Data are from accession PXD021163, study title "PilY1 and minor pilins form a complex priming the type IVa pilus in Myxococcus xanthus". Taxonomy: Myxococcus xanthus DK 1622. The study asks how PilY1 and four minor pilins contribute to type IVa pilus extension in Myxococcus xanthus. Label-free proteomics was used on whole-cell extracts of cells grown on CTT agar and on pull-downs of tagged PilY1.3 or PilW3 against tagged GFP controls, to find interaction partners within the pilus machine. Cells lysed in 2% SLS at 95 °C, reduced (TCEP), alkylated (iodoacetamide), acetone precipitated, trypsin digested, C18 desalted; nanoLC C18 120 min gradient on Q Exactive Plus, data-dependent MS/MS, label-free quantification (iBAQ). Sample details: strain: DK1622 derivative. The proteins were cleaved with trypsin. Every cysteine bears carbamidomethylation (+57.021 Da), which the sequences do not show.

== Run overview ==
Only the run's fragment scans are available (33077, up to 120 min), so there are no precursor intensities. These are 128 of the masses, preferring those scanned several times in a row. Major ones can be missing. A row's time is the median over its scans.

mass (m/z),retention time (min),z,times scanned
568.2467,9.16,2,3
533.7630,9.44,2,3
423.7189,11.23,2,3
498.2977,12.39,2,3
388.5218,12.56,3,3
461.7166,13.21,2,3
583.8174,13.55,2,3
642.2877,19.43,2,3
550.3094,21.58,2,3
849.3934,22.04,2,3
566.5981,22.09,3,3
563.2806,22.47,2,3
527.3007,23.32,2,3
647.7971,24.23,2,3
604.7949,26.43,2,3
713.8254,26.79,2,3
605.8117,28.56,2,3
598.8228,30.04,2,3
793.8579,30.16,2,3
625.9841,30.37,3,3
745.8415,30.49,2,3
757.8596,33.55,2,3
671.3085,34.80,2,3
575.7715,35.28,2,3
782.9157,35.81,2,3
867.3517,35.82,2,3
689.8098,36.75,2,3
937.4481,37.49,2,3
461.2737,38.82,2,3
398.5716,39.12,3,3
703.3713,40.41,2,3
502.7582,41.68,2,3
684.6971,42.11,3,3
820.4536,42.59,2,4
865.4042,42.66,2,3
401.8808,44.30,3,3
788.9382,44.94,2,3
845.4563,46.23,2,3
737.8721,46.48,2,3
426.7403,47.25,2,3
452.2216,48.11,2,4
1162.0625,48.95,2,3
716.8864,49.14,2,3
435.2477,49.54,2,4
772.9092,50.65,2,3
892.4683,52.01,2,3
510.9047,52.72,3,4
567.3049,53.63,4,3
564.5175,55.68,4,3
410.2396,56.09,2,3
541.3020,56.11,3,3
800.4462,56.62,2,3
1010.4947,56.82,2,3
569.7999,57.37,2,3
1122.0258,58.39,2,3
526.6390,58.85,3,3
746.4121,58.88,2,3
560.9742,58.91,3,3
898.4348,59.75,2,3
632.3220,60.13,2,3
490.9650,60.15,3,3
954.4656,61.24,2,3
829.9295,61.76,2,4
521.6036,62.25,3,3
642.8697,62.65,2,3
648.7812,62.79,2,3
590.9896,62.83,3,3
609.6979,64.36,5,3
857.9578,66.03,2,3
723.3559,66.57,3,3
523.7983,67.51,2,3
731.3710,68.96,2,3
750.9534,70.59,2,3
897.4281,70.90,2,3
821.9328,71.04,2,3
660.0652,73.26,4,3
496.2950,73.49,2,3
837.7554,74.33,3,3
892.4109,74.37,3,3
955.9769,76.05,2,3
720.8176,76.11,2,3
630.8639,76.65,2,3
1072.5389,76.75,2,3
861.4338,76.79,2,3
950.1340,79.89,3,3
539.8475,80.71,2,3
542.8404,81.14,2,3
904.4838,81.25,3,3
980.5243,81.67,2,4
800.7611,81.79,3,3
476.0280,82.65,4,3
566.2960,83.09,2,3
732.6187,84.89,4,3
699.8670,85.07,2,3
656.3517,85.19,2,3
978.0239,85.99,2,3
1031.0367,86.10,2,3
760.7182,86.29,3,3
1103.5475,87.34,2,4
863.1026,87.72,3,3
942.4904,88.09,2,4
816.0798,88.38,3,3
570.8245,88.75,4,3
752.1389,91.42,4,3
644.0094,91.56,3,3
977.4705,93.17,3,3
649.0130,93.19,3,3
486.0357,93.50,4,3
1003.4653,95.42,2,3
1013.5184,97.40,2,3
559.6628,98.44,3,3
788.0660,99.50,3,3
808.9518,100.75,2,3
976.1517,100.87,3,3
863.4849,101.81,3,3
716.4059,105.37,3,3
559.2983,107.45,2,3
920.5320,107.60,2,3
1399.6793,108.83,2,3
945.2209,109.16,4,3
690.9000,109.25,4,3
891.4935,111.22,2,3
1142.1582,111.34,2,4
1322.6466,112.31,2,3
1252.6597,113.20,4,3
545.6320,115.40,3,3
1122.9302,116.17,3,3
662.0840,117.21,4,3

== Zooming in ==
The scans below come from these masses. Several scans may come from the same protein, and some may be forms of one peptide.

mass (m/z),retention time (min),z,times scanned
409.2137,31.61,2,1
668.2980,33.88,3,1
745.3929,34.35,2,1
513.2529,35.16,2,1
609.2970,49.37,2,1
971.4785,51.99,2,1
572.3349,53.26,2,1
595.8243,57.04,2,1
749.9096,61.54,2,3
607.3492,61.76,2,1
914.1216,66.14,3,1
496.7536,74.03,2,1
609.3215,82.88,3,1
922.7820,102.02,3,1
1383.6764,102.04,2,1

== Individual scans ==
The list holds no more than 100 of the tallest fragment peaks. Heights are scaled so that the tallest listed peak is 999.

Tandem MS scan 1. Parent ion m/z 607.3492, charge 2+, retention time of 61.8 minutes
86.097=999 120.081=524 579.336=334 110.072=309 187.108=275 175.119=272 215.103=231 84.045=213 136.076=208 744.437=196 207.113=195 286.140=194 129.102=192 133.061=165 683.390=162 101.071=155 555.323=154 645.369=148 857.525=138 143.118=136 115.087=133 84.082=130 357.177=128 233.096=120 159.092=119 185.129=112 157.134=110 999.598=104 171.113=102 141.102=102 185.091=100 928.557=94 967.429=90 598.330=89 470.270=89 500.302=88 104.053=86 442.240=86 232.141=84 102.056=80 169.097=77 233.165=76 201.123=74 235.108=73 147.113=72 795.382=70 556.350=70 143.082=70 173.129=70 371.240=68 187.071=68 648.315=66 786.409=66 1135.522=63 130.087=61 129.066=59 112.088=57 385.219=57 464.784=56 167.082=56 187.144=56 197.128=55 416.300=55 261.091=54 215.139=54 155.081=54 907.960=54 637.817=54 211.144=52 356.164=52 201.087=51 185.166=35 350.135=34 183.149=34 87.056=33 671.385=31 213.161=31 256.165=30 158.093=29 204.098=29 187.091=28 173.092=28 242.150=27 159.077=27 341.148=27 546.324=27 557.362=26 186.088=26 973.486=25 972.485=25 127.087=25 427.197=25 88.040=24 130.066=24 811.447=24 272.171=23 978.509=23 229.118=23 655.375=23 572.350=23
Identified fragments: 175.12 -> y1, 416.30 -> y3, 645.37 -> y5, 744.44 -> y6, 857.53 -> y7, 928.56 -> y8, 464.78 -> y8++, 999.60 -> y9, 500.30 -> y9++, 215.10 -> b2, 286.14 -> b3, 357.18 -> b4, 158.09 -> y1-NH3, 88.04 -> a1, 187.11 -> a2, 242.15 -> int(VAA), 256.17 -> int(AAL), 84.08 -> immonium K-NH3, 86.10 -> immonium L/I, 87.06 -> immonium N, 112.09 -> immonium R-NH3
Peptide call: DVAALVNDLKR
Confidence: near certain, 99%
Protein: VWFA domain-containing protein (MXAN_7188, Q1CWC2)
Apparently also in the isolation window: RLDGLQPAGDFTWEGR [z=3] - 232.14 -> y2, 385.22 -> b3, 442.24 -> b4, 555.32 -> b5, 648.32 -> y5, 795.38 -> y6, 967.43 -> y8, 1135.52 -> y10

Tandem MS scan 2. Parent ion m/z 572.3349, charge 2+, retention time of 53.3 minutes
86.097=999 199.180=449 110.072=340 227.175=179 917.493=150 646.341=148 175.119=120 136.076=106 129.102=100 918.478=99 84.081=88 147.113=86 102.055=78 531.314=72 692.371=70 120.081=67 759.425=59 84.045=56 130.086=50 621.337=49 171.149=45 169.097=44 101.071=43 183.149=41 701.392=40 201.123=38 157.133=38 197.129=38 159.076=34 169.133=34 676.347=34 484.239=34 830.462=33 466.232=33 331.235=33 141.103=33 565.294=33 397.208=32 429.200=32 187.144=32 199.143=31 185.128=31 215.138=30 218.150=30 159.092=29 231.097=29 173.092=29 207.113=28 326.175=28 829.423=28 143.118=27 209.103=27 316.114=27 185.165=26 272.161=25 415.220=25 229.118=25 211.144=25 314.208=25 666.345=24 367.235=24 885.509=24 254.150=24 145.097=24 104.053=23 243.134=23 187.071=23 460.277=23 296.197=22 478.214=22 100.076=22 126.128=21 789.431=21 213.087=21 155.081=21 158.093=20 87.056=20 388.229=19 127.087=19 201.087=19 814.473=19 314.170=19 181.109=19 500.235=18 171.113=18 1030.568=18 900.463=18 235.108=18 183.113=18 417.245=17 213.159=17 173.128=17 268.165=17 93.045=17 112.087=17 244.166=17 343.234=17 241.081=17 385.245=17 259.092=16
Identified fragments: 147.11 -> y1, 218.15 -> y2, 331.24 -> y3, 460.28 -> y4, 531.31 -> y5, 646.34 -> y6, 759.43 -> y7, 830.46 -> y8, 917.49 -> y9, 227.18 -> b2, 314.21 -> b3, 385.25 -> b4, 129.10 -> y1-H2O, 130.09 -> y1-NH3, 201.12 -> y2-NH3, 900.46 -> y9-NH3, 296.20 -> b3-H2O, 367.24 -> b4-H2O, 199.18 -> a2, 157.13 -> int(AI-CO), 159.08 -> int(SA), 173.09 -> int(AE-CO), 185.13 -> int(AI), 187.07 -> int(DA), 201.09 -> int(AE), 215.14 -> int(EL-CO), 229.12 -> int(ID), 243.13 -> int(EL), 254.15 -> int(LSA-H2O), 272.16 -> int(LSA), 314.17 -> int(AEL), 316.11 -> int(DAE), 429.20 -> int(IDAE), 84.05 -> immonium E-H2O, 84.08 -> immonium K-NH3, 86.10 -> immonium L/I, 102.06 -> immonium E
Peptide call: LLSAIDAELAK
Confidence: near certain, 99%
Protein: Glutathione peroxidase (MXAN_7090, Q1CWM0)

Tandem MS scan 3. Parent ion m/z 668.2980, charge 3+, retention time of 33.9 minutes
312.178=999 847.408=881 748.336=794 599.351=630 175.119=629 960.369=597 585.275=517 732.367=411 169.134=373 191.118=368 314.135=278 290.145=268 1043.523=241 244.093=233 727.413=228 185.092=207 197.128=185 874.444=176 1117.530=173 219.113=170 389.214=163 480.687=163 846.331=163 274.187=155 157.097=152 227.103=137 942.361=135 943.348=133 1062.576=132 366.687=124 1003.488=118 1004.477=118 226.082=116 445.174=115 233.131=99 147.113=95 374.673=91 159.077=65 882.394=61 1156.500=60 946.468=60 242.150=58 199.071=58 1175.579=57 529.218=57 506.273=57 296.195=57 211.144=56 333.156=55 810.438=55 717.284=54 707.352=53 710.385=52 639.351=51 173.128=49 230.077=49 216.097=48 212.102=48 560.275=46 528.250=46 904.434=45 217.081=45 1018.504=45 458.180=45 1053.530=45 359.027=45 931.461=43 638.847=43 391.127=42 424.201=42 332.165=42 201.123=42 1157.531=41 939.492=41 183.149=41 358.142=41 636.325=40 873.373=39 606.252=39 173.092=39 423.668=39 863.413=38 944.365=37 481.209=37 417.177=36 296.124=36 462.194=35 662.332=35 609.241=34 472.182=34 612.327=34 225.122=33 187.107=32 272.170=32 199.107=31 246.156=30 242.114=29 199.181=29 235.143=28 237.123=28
Identified fragments: 175.12 -> y1, 312.18 -> y2, 528.25 -> y4, 585.28 -> y5, 748.34 -> y6, 374.67 -> y6++, 847.41 -> y7, 424.20 -> y7++, 946.47 -> y8, 1043.52 -> y9, 185.09 -> b2, 314.14 -> b3, 445.17 -> b4, 717.28 -> b7, 846.33 -> b8, 960.37 -> b9, 1156.50 -> b11, 296.12 -> b3-H2O, 942.36 -> b9-H2O, 943.35 -> b9-NH3, 157.10 -> a2, 417.18 -> a4, 159.08 -> int(GT), 169.13 -> int(PV-CO), 197.13 -> int(PV), 199.07 -> int(TD-H2O), 199.11 -> int(PE-CO), 212.10 -> int(NP), 216.10 -> int(SQ), 217.08 -> int(TD), 226.08 -> int(EN-H2O), 227.10 -> int(PE), 244.09 -> int(EN), 296.20 -> int(PVV), 358.14 -> int(PEM)
Peptide call: SPEMGSQENPVVYGTDHR
Confidence: very likely, 90%
Protein: Serine protease (MXAN_0587, Q1DER8)

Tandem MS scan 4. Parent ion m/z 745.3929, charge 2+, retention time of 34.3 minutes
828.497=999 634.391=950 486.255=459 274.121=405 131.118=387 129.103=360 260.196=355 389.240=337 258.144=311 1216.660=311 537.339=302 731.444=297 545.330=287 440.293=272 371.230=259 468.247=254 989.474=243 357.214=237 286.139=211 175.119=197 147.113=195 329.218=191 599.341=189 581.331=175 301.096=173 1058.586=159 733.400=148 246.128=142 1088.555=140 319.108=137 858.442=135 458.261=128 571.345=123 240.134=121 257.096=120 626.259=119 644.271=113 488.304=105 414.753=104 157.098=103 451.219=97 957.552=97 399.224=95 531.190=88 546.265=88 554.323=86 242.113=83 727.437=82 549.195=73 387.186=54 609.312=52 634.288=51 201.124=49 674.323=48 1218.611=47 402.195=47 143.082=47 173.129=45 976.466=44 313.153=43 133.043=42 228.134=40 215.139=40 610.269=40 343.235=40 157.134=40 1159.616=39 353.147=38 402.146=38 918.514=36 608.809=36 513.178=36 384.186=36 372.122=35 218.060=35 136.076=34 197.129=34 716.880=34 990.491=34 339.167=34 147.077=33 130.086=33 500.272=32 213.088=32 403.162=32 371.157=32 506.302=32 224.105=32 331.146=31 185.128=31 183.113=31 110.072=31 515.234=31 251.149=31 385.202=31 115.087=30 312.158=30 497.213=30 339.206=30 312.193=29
Identified fragments: 147.11 -> y1, 343.24 -> y3, 440.29 -> y4, 537.34 -> y5, 634.39 -> y6, 731.44 -> y7, 828.50 -> y8, 414.75 -> y8++, 957.55 -> y9, 1058.59 -> y10, 1216.66 -> y12, 274.12 -> b2, 331.15 -> b3, 129.10 -> y1-H2O, 130.09 -> y1-NH3, 515.23 -> b5-H2O, 644.27 -> b6-H2O, 246.13 -> a2, 301.10 -> int(CGT-H2O), 319.11 -> int(CGT), 133.04 -> immonium C(cam)
Peptide call: LCGTTEPPPPPPVK
Confidence: near certain, 99%
Protein: Serine protease (MXAN_0587, Q1DER8)
Apparently also in the isolation window: AASTAVMIAQGGGAER [z=2] - 143.08 -> b2, 175.12 -> y1, 402.20 -> b5, 546.27 -> y6, 674.32 -> y7, 858.44 -> y9, 1088.56 -> y11

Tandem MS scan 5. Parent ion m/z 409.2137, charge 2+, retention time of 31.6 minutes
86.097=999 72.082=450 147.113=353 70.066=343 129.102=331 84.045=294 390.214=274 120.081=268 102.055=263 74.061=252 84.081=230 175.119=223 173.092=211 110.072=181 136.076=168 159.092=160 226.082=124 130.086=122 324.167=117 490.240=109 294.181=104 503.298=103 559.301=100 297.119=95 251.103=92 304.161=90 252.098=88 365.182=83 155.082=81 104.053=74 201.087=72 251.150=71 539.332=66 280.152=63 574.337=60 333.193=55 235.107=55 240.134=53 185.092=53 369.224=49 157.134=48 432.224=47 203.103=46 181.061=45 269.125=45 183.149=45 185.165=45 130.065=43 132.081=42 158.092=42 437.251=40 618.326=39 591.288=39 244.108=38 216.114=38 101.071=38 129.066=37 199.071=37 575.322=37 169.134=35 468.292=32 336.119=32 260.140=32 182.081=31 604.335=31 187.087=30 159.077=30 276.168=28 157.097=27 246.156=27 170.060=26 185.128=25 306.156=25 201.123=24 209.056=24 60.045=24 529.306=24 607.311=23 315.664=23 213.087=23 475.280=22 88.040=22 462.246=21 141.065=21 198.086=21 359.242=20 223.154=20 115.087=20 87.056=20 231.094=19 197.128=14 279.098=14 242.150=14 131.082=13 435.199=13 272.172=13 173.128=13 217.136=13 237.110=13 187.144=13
Identified fragments: 147.11 -> y1, 333.19 -> y2, 390.21 -> y3, 503.30 -> y4, 574.34 -> y5, 129.10 -> y1-H2O, 130.09 -> y1-NH3, 226.08 -> b2-H2O, 297.12 -> b3-H2O, 102.06 -> a1, 242.15 -> int(ALG), 84.05 -> immonium E-H2O, 84.08 -> immonium K-NH3, 86.10 -> immonium L/I, 87.06 -> immonium N, 159.09 -> immonium W
Peptide call: ENALGWK
Confidence: near certain, 99%
Protein: MbtH-like domain protein (MXAN_3118, Q1D7Q2)

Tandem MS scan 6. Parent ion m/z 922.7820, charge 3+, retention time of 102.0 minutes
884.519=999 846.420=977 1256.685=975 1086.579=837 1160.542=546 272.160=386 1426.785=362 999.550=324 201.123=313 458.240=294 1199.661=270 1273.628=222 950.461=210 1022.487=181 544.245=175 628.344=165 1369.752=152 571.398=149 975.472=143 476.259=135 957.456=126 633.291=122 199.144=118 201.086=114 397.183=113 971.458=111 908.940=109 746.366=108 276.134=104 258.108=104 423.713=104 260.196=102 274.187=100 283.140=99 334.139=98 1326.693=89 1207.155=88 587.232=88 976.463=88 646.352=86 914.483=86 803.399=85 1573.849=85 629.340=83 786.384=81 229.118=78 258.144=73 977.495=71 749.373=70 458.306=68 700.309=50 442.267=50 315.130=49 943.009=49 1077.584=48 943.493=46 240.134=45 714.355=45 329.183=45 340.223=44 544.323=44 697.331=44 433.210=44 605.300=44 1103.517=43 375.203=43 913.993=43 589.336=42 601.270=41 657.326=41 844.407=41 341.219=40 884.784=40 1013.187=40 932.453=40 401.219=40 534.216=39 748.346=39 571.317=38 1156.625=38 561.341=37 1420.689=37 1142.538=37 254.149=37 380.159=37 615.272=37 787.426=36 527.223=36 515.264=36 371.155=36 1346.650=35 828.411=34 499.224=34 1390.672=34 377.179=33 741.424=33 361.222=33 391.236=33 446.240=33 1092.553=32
Identified fragments: 260.20 -> y2, 749.37 -> y7, 846.42 -> y8, 423.71 -> y8++, 975.47 -> y9, 1103.52 -> y10, 1160.54 -> y11, 1273.63 -> y12, 1420.69 -> y13, 908.94 -> y17++, 201.09 -> b2, 258.11 -> b3, 534.22 -> b5, 633.29 -> b6, 746.37 -> b7, 803.40 -> b8, 950.46 -> b9, 1346.65 -> b13, 828.41 -> y8-H2O, 957.46 -> y9-H2O, 1142.54 -> y11-H2O, 615.27 -> b6-H2O, 932.45 -> b9-H2O, 283.14 -> int(PAN), 315.13 -> int(GQE), 334.14 -> int(EGF), 371.16 -> int(EPGS), 375.20 -> int(NFL), 397.18 -> int(PANN), 433.21 -> int(GFEV), 446.24 -> int(FLGQ), 587.23 -> int(PGSESE)
Peptide call: AEGFEVLGFPANNFLGQEPGSESEIK
Confidence: near certain, 99%
Protein: Glutathione peroxidase (MXAN_7090, Q1CWM0)
Apparently also in the isolation window: SLAFGLGLSDPTDLAIVR [z=2] - 201.12 -> b2, 272.16 -> b3, 274.19 -> y2, 458.31 -> y4, 589.34 -> b6, 646.35 -> b7, 884.52 -> y8, 999.55 -> y9, 1086.58 -> y10, 1199.66 -> y11, 1256.69 -> y12, 1426.79 -> y14, 1573.85 -> y15

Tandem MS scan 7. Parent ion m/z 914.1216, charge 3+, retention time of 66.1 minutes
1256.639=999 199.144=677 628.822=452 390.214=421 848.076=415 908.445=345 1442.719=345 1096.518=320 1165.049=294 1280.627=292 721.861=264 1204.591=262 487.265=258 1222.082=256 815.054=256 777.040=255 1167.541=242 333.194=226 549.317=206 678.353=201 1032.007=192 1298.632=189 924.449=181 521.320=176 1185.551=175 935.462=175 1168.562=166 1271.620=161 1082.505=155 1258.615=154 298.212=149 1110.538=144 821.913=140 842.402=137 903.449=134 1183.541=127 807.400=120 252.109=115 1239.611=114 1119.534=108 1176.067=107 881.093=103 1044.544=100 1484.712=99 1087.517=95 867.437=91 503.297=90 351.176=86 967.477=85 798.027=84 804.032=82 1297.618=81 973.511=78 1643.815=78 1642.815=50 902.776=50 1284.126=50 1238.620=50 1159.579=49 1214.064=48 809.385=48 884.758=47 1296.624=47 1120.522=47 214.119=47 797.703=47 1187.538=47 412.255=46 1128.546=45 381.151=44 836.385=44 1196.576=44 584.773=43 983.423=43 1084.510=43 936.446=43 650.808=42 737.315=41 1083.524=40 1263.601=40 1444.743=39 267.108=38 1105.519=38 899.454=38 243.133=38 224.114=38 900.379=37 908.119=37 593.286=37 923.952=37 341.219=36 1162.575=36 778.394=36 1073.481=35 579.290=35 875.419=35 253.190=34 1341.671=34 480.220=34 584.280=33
Against scan 5, this peptide measures about 1922.93 Da heavier. Shared peaks include that scan's y2, y3 and y4.
Identified fragments: 333.19 -> y2, 390.21 -> y3, 503.30 -> y4, 973.51 -> y8, 487.27 -> y8++, 1159.58 -> y10, 1256.64 -> y11, 628.82 -> y11++, 1442.72 -> y12, 721.86 -> y12++, 778.39 -> y13++, 1642.82 -> y14, 821.91 -> y14++, 903.45 -> y15++, 967.48 -> y16++, 1032.01 -> y17++, 1096.52 -> y18++, 1165.05 -> y19++, 1222.08 -> y20++, 815.05 -> y20+++, 1271.62 -> y21++, 848.08 -> y21+++, 881.09 -> y22+++, 199.14 -> b2, 298.21 -> b3, 412.26 -> b4, 549.32 -> b5, 678.35 -> b6, 807.40 -> b7, 935.46 -> b8, 1185.55 -> b10, 593.29 -> b10++, 1298.63 -> b11, 1484.71 -> b12, 1119.53 -> b19++, 1176.07 -> b20++, 1204.59 -> b21++, 1297.62 -> b22++, 1238.62 -> y11-H2O, 1239.61 -> y11-NH3, 1087.52 -> y18-H2O++, 1167.54 -> b10-H2O, 584.28 -> b10-H2O++, 584.77 -> b10-NH3++, 1280.63 -> b11-H2O, 875.42 -> b15-H2O++, 1110.54 -> b19-H2O++, 521.32 -> a5, 908.12 -> precursor-H2O+++, 908.45 -> precursor-NH3+++, 214.12 -> int(VN), 224.11 -> int(NH-CO), 252.11 -> int(NH), 267.11 -> int(HE), 351.18 -> int(VNH), 381.15 -> int(NHE), 480.22 -> int(VNHE), 1643.82 -> y14 13C
Peptide call: VVVNHEEQYSIWPADRENALGWK
Confidence: near certain, 99%
Protein: MbtH-like domain protein (MXAN_3118, Q1D7Q2)

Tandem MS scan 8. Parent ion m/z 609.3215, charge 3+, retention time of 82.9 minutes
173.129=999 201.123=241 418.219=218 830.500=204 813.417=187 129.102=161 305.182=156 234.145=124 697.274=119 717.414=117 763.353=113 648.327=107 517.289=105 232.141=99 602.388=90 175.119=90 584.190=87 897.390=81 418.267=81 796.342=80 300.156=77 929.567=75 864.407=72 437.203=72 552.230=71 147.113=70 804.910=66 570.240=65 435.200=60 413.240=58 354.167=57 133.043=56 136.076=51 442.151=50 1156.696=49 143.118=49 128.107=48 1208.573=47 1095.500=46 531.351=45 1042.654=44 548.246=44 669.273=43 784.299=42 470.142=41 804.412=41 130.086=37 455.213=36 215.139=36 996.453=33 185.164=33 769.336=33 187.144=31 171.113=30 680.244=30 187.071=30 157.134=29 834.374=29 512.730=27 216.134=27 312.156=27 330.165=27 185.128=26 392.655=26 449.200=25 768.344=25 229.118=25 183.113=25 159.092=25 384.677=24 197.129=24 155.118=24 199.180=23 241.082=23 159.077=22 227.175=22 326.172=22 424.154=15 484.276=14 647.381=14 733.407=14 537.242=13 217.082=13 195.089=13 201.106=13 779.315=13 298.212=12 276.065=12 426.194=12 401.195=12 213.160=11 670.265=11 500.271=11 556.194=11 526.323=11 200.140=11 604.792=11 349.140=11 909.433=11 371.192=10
Identified fragments: 147.11 -> y1, 234.15 -> y2, 305.18 -> y3, 418.27 -> y4, 531.35 -> y5, 602.39 -> y6, 717.41 -> y7, 830.50 -> y8, 929.57 -> y9, 1042.65 -> y10, 1156.70 -> y11, 647.38 -> y12++, 733.41 -> y14++, 813.42 -> y15++, 201.12 -> b2, 670.27 -> b6, 784.30 -> b7, 392.66 -> b7++, 897.39 -> b8, 449.20 -> b8++, 996.45 -> b9, 129.10 -> y1-H2O, 130.09 -> y1-NH3, 216.13 -> y2-H2O, 804.41 -> y15-H2O++, 804.91 -> y15-NH3++, 183.11 -> b2-H2O, 173.13 -> a2, 157.13 -> int(AL-CO), 159.08 -> int(AS), 185.13 -> int(AL), 185.16 -> int(LV-CO), 187.07 -> int(DA), 195.09 -> int(GH), 199.18 -> int(LL-CO), 213.16 -> int(LV), 227.18 -> int(LL), 229.12 -> int(LD), 276.07 -> int(CD), 298.21 -> int(ALL), 300.16 -> int(LDA), 413.24 -> int(LDAL), 470.14 -> int(CDGH), 133.04 -> immonium C(cam)
Peptide call: TVCDGHNLVLDALLASK
Confidence: near certain, 99%
Protein: VWFA domain-containing protein (MXAN_7188, Q1CWC2)

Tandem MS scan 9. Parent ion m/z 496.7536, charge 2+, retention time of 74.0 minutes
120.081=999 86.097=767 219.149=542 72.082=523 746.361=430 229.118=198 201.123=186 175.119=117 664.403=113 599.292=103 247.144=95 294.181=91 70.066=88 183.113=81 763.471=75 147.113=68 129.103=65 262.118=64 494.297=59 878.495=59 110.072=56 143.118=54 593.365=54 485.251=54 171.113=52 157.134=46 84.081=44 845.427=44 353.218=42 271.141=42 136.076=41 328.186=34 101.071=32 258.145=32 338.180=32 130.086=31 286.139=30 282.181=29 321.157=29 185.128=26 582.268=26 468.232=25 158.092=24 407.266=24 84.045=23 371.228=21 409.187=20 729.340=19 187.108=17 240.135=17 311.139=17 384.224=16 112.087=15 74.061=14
Identified fragments: 175.12 -> y1, 338.18 -> y2, 485.25 -> y3, 599.29 -> y4, 746.36 -> y5, 845.43 -> y6, 247.14 -> b2, 158.09 -> y1-NH3, 321.16 -> y2-NH3, 582.27 -> y4-NH3, 729.34 -> y5-NH3, 219.15 -> a2, 262.12 -> int(FN), 311.14 -> int(FY), 409.19 -> int(FNF), 72.08 -> immonium V, 112.09 -> immonium R-NH3, 120.08 -> immonium F, 136.08 -> immonium Y
Peptide call: FVFNFYR
Confidence: near certain, 99%
Protein: Serine protease (MXAN_0587, Q1DER8)
Apparently also in the isolation window: LDVAVSLFK [z=2] - 147.11 -> y1, 229.12 -> b2, 294.18 -> y2, 328.19 -> b3, 407.27 -> y3, 494.30 -> y4, 593.37 -> y5, 664.40 -> y6, 763.47 -> y7, 878.50 -> y8

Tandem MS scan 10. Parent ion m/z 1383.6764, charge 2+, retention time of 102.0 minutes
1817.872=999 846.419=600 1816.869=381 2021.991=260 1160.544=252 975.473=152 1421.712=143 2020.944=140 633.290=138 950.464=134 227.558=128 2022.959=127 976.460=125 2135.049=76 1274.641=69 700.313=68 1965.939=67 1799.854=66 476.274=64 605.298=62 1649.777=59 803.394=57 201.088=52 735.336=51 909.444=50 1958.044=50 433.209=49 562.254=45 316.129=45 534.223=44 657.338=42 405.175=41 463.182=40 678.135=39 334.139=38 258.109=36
Same neutral mass as scan 6, in a different charge state and at about the same time. Shared peaks include that scan's b3, b5, b6, b8, b9, y8, y9 and y11.
Identified fragments: 476.27 -> y4, 846.42 -> y8, 975.47 -> y9, 1160.54 -> y11, 1816.87 -> y17, 2020.94 -> y19, 201.09 -> b2, 258.11 -> b3, 405.18 -> b4, 534.22 -> b5, 633.29 -> b6, 803.39 -> b8, 950.46 -> b9, 1799.85 -> y17-NH3, 1274.64 -> y24-H2O++, 605.30 -> a6, 316.13 -> int(EGF-H2O), 334.14 -> int(EGF), 433.21 -> int(GFEV), 463.18 -> int(EGFE), 657.34 -> int(PANNFL)
Peptide call: AEGFEVLGFPANNFLGQEPGSESEIK
Confidence: very likely, 90%
Protein: Glutathione peroxidase (MXAN_7090, Q1CWM0)

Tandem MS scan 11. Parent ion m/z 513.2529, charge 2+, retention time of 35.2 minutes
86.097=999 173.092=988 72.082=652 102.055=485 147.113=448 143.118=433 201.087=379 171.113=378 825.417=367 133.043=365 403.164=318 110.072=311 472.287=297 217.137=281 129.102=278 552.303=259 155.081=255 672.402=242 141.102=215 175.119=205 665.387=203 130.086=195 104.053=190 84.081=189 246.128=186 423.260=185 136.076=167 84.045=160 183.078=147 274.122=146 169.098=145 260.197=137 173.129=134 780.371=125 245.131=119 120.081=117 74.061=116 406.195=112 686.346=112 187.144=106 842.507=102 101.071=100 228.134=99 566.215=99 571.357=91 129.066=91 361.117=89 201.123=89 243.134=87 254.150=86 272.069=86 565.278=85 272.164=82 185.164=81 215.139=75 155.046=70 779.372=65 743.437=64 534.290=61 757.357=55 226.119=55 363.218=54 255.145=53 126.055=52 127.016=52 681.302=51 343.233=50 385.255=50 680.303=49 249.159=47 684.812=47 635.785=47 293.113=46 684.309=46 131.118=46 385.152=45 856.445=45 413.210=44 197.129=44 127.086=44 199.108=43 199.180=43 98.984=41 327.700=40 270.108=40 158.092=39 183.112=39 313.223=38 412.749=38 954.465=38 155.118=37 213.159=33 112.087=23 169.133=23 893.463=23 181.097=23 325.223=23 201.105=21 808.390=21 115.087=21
Identified fragments: 147.11 -> y1, 260.20 -> y2, 423.26 -> y3, 552.30 -> y4, 665.39 -> y5, 825.42 -> y6, 413.21 -> y6++, 954.47 -> y7, 201.09 -> b2, 361.12 -> b3, 129.10 -> y1-H2O, 130.09 -> y1-NH3, 534.29 -> y4-H2O, 808.39 -> y6-NH3, 183.08 -> b2-H2O, 173.09 -> a2, 385.15 -> int(ECL-H2O), 403.16 -> int(ECL), 406.20 -> int(LEY), 84.05 -> immonium E-H2O, 84.08 -> immonium K-NH3, 86.10 -> immonium L/I, 102.06 -> immonium E, 133.04 -> immonium C(cam), 136.08 -> immonium Y
Peptide call: AECLEYIK
Confidence: near certain, 99%
Protein: MbtH-like domain protein (MXAN_3118, Q1D7Q2)

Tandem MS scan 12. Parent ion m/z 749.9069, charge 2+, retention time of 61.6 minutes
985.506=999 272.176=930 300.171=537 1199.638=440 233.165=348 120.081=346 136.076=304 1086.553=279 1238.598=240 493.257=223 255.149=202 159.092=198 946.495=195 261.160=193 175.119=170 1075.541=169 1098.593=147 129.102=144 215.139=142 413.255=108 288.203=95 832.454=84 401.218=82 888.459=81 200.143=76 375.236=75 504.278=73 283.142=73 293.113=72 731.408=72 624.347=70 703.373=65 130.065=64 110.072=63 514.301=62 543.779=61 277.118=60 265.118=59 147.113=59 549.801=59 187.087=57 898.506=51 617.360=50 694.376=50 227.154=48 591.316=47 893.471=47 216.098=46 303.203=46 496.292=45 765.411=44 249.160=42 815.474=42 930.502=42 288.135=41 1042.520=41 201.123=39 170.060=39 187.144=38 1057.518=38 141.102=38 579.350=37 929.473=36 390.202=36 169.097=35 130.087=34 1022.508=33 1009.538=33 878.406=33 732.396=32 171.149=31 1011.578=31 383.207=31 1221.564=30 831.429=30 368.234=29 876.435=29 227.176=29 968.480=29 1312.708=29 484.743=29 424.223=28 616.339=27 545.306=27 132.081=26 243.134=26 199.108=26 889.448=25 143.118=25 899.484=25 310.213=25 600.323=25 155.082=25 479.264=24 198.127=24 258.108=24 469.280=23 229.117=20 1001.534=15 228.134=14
Identified fragments: 175.12 -> y1, 288.20 -> y2, 545.31 -> y4, 616.34 -> y5, 703.37 -> y6, 831.43 -> y7, 888.46 -> y8, 985.51 -> y9, 493.26 -> y9++, 1086.55 -> y10, 543.78 -> y10++, 1199.64 -> y11, 600.32 -> y11++, 300.17 -> b2, 413.26 -> b3, 514.30 -> b4, 968.48 -> y9-NH3, 484.74 -> y9-NH3++, 591.32 -> y11-H2O++, 496.29 -> b4-H2O, 272.18 -> a2, 155.08 -> int(PG), 187.14 -> int(LT-CO), 199.11 -> int(TP), 215.14 -> int(LT), 216.10 -> int(QS), 227.18 -> int(IL), 243.13 -> int(EI), 258.11 -> int(QE), 283.14 -> int(PGQ), 159.09 -> immonium W
Peptide call: WILTPGQSAQEIR
Confidence: near certain, 99%
Protein: VWFA domain-containing protein (MXAN_7188, Q1CWC2)
Apparently also in the isolation window: FLYENTNLESIR [z=2] - 261.16 -> b2, 375.24 -> y3, 424.22 -> b3, 504.28 -> y4, 617.36 -> y5, 731.41 -> y6, 832.45 -> y7, 946.50 -> y8, 1075.54 -> y9, 1238.60 -> y10

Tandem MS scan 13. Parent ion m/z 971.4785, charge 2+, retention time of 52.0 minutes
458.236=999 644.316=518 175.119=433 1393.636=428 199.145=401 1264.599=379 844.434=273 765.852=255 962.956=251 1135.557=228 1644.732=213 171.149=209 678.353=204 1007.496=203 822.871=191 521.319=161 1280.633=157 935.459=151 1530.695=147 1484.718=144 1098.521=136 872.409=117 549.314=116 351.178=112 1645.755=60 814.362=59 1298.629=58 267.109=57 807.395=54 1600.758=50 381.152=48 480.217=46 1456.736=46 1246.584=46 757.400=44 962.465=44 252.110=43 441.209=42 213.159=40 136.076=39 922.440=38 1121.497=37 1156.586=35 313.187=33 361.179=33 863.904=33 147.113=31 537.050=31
Against scan 7, this peptide measures about 798.40 Da lighter. Shared peaks include that scan's b2, b5, b6, b7, b8, b11 and b12. Moved by the same mass, divided by the ion's charge: scan 7's y10 to 361.18 (y3 here), y11 to 458.24 (y4 here), y12 to 644.32 (y5 here), y14 to 844.43 (y7 here), y19++ to 765.85 (y12++ here).
Identified fragments: 175.12 -> y1, 361.18 -> y3, 458.24 -> y4, 644.32 -> y5, 757.40 -> y6, 844.43 -> y7, 1007.50 -> y8, 1135.56 -> y9, 1264.60 -> y10, 1393.64 -> y11, 1530.70 -> y12, 765.85 -> y12++, 1644.73 -> y13, 822.87 -> y13++, 872.41 -> y14++, 199.15 -> b2, 549.31 -> b5, 678.35 -> b6, 807.40 -> b7, 935.46 -> b8, 1098.52 -> b9, 1298.63 -> b11, 1484.72 -> b12, 441.21 -> y4-NH3, 1246.58 -> y10-H2O, 814.36 -> y13-NH3++, 863.90 -> y14-NH3++, 1280.63 -> b11-H2O, 171.15 -> a2, 521.32 -> a5, 962.47 -> precursor-H2O++, 962.96 -> precursor-NH3++, 252.11 -> int(NH), 267.11 -> int(HE), 313.19 -> int(VVN), 351.18 -> int(VNH), 381.15 -> int(NHE), 480.22 -> int(VNHE), 136.08 -> immonium Y
Peptide call: VVVNHEEQYSIWPADR
Confidence: near certain, 99%
Protein: MbtH-like domain protein (MXAN_3118, Q1D7Q2)

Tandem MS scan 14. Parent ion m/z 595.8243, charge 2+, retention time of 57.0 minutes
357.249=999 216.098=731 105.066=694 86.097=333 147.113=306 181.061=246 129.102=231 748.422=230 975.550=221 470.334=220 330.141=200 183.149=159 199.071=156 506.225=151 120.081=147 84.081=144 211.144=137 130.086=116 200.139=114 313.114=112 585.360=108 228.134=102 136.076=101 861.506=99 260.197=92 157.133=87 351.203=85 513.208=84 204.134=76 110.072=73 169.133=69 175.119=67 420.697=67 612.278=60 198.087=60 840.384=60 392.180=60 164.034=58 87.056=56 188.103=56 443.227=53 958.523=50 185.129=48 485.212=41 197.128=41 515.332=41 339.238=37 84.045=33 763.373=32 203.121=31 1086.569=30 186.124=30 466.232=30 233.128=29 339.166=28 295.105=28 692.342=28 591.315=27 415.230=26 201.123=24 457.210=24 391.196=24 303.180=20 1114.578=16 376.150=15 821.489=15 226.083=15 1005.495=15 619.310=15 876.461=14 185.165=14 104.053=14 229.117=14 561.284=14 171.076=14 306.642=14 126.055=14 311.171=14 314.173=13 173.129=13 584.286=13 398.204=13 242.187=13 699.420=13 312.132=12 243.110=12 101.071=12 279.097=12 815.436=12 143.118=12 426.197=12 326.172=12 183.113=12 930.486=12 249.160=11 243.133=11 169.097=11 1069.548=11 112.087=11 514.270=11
Identified fragments: 147.11 -> y1, 260.20 -> y2, 357.25 -> y3, 470.33 -> y4, 585.36 -> y5, 748.42 -> y6, 861.51 -> y7, 975.55 -> y8, 216.10 -> b2, 330.14 -> b3, 443.23 -> b4, 129.10 -> y1-H2O, 130.09 -> y1-NH3, 242.19 -> y2-H2O, 339.24 -> y3-H2O, 958.52 -> y8-NH3, 198.09 -> b2-H2O, 199.07 -> b2-NH3, 312.13 -> b3-H2O, 313.11 -> b3-NH3, 426.20 -> b4-NH3, 188.10 -> a2, 415.23 -> a4, 183.15 -> int(IP-CO), 200.14 -> int(NL-CO), 201.12 -> int(DI-CO), 211.14 -> int(IP), 228.13 -> int(NL), 229.12 -> int(DI), 243.11 -> int(QN), 279.10 -> int(YD), 326.17 -> int(DIP), 391.20 -> int(NLY), 392.18 -> int(LYD), 506.23 -> int(NLYD), 84.05 -> immonium Q-NH3, 84.08 -> immonium K-NH3, 86.10 -> immonium L/I, 87.06 -> immonium N, 101.07 -> immonium Q, 136.08 -> immonium Y
Peptide call: SQNLYDIPLK
Confidence: near certain, 99%
Protein: Glutathione peroxidase (MXAN_7090, Q1CWM0)

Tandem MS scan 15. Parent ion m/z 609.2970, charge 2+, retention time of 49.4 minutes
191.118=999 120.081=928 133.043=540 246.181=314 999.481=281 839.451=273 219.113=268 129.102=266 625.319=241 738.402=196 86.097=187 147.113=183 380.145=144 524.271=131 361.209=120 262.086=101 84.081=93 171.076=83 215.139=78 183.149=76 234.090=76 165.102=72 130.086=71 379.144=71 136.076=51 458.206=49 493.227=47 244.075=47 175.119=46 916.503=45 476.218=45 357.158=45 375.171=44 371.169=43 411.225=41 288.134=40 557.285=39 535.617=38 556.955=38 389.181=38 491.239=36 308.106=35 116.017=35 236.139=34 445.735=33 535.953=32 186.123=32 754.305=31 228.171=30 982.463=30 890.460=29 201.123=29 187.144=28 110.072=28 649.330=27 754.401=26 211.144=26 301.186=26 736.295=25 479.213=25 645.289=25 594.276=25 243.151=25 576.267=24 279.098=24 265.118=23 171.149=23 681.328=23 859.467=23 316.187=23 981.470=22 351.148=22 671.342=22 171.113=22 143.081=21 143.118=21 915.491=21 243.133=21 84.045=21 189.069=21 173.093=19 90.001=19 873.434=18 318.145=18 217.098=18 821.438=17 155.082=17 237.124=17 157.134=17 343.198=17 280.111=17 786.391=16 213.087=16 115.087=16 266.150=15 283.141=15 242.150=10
Identified fragments: 147.11 -> y1, 246.18 -> y2, 361.21 -> y3, 524.27 -> y4, 625.32 -> y5, 738.40 -> y6, 839.45 -> y7, 999.48 -> y8, 219.11 -> b2, 379.14 -> b3, 129.10 -> y1-H2O, 130.09 -> y1-NH3, 228.17 -> y2-H2O, 343.20 -> y3-H2O, 821.44 -> y7-H2O, 411.23 -> y7-H2O++, 981.47 -> y8-H2O, 982.46 -> y8-NH3, 491.24 -> y8-H2O++, 191.12 -> a2, 351.15 -> a3, 187.14 -> int(TL-CO), 215.14 -> int(TL), 234.09 -> int(CT-CO), 237.12 -> int(TY-CO), 244.08 -> int(CT-H2O), 262.09 -> int(CT), 265.12 -> int(TY), 279.10 -> int(YD), 280.11 -> int(FC-CO), 308.11 -> int(FC), 316.19 -> int(TLT), 357.16 -> int(CTL-H2O), 375.17 -> int(CTL), 380.15 -> int(TYD), 476.22 -> int(CTLT), 479.21 -> int(TYDV), 493.23 -> int(LTYD), 84.08 -> immonium K-NH3, 86.10 -> immonium L/I, 120.08 -> immonium F, 133.04 -> immonium C(cam), 136.08 -> immonium Y
Peptide call: AFCTLTYDVK
Confidence: near certain, 99%
Protein: Glutathione peroxidase (MXAN_7090, Q1CWM0)

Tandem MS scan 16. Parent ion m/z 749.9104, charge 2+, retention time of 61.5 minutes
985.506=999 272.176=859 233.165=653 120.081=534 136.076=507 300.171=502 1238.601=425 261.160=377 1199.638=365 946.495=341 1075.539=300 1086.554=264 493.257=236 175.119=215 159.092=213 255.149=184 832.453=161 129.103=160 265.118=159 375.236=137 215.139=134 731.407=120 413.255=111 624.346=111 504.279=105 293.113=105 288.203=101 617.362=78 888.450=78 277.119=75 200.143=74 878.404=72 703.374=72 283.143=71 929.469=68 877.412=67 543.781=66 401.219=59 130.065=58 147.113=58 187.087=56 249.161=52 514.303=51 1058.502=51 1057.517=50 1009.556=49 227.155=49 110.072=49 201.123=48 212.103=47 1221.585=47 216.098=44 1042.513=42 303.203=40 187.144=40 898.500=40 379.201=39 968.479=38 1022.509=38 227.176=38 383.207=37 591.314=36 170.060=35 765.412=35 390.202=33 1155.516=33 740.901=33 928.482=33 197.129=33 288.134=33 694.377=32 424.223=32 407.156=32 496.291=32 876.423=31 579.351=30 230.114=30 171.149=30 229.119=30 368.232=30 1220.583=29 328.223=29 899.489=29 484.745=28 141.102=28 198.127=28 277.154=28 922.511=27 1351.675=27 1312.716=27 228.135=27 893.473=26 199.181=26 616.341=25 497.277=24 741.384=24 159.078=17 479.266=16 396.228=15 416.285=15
Same precursor as scan 12 and at about the same time. Shared peaks include that scan's y5, y6, y8, y9, y9++, y10, y10++ and y11.
Identified fragments: 175.12 -> y1, 288.20 -> y2, 616.34 -> y5, 703.37 -> y6, 888.45 -> y8, 985.51 -> y9, 493.26 -> y9++, 1086.55 -> y10, 543.78 -> y10++, 1199.64 -> y11, 1312.72 -> y12, 300.17 -> b2, 413.26 -> b3, 514.30 -> b4, 968.48 -> y9-NH3, 484.75 -> y9-NH3++, 591.31 -> y11-H2O++, 496.29 -> b4-H2O, 272.18 -> a2, 740.90 -> precursor-H2O++, 741.38 -> precursor-NH3++, 283.14 -> int(PGQ), 328.22 -> int(ILT), 159.09 -> immonium W
Peptide call: WILTPGQSAQEIR
Confidence: very likely, 90%
Protein: VWFA domain-containing protein (MXAN_7188, Q1CWC2)
Apparently also in the isolation window: FLYENTNLESIR [z=2] - 261.16 -> b2, 375.24 -> y3, 424.22 -> b3, 504.28 -> y4, 617.36 -> y5, 731.41 -> y6, 832.45 -> y7, 946.50 -> y8, 1075.54 -> y9, 1238.60 -> y10

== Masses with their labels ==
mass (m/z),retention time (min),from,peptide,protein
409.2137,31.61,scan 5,ENALGWK,MbtH-like domain protein (Q1D7Q2)
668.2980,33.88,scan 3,SPEMGSQENPVVYGTDHR,Serine protease (Q1DER8)
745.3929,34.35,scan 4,LCGTTEPPPPPPVK,Serine protease (Q1DER8)
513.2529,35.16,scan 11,AECLEYIK,MbtH-like domain protein (Q1D7Q2)
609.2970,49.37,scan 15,AFCTLTYDVK,Glutathione peroxidase (Q1CWM0)
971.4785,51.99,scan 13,VVVNHEEQYSIWPADR,MbtH-like domain protein (Q1D7Q2)
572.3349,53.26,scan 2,LLSAIDAELAK,Glutathione peroxidase (Q1CWM0)
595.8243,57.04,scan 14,SQNLYDIPLK,Glutathione peroxidase (Q1CWM0)
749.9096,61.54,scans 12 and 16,WILTPGQSAQEIR,VWFA domain-containing protein (Q1CWC2)
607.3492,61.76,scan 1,DVAALVNDLKR,VWFA domain-containing protein (Q1CWC2)
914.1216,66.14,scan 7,VVVNHEEQYSIWPADRENALGWK,MbtH-like domain protein (Q1D7Q2)
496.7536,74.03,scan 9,FVFNFYR,Serine protease (Q1DER8)
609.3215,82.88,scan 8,TVCDGHNLVLDALLASK,VWFA domain-containing protein (Q1CWC2)
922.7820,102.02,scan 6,AEGFEVLGFPANNFLGQEPGSESEIK,Glutathione peroxidase (Q1CWM0)
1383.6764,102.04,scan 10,AEGFEVLGFPANNFLGQEPGSESEIK,Glutathione peroxidase (Q1CWM0)

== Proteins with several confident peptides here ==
- Scans 1, 8, 12 and 16: 3 peptides of VWFA domain-containing protein (MXAN_7188, Q1CWC2). These scans cover residues 107-123, 212-222 and 253-265 of its 295 residues.
- Scans 2, 6, 10, 14 and 15: 4 peptides of Glutathione peroxidase (MXAN_7090, Q1CWM0). These scans cover residues 2-11, 55-90 and 171-181 of its 183 residues.
- Scans 3, 4 and 9: 3 peptides of Serine protease (MXAN_0587, Q1DER8). These scans cover residues 38-55, 147-153 and 324-337 of its 439 residues.
- Scans 5, 7, 11 and 13: 4 peptides of MbtH-like domain protein (MXAN_3118, Q1D7Q2). These scans cover residues 13-35 and 44-51 of its 71 residues.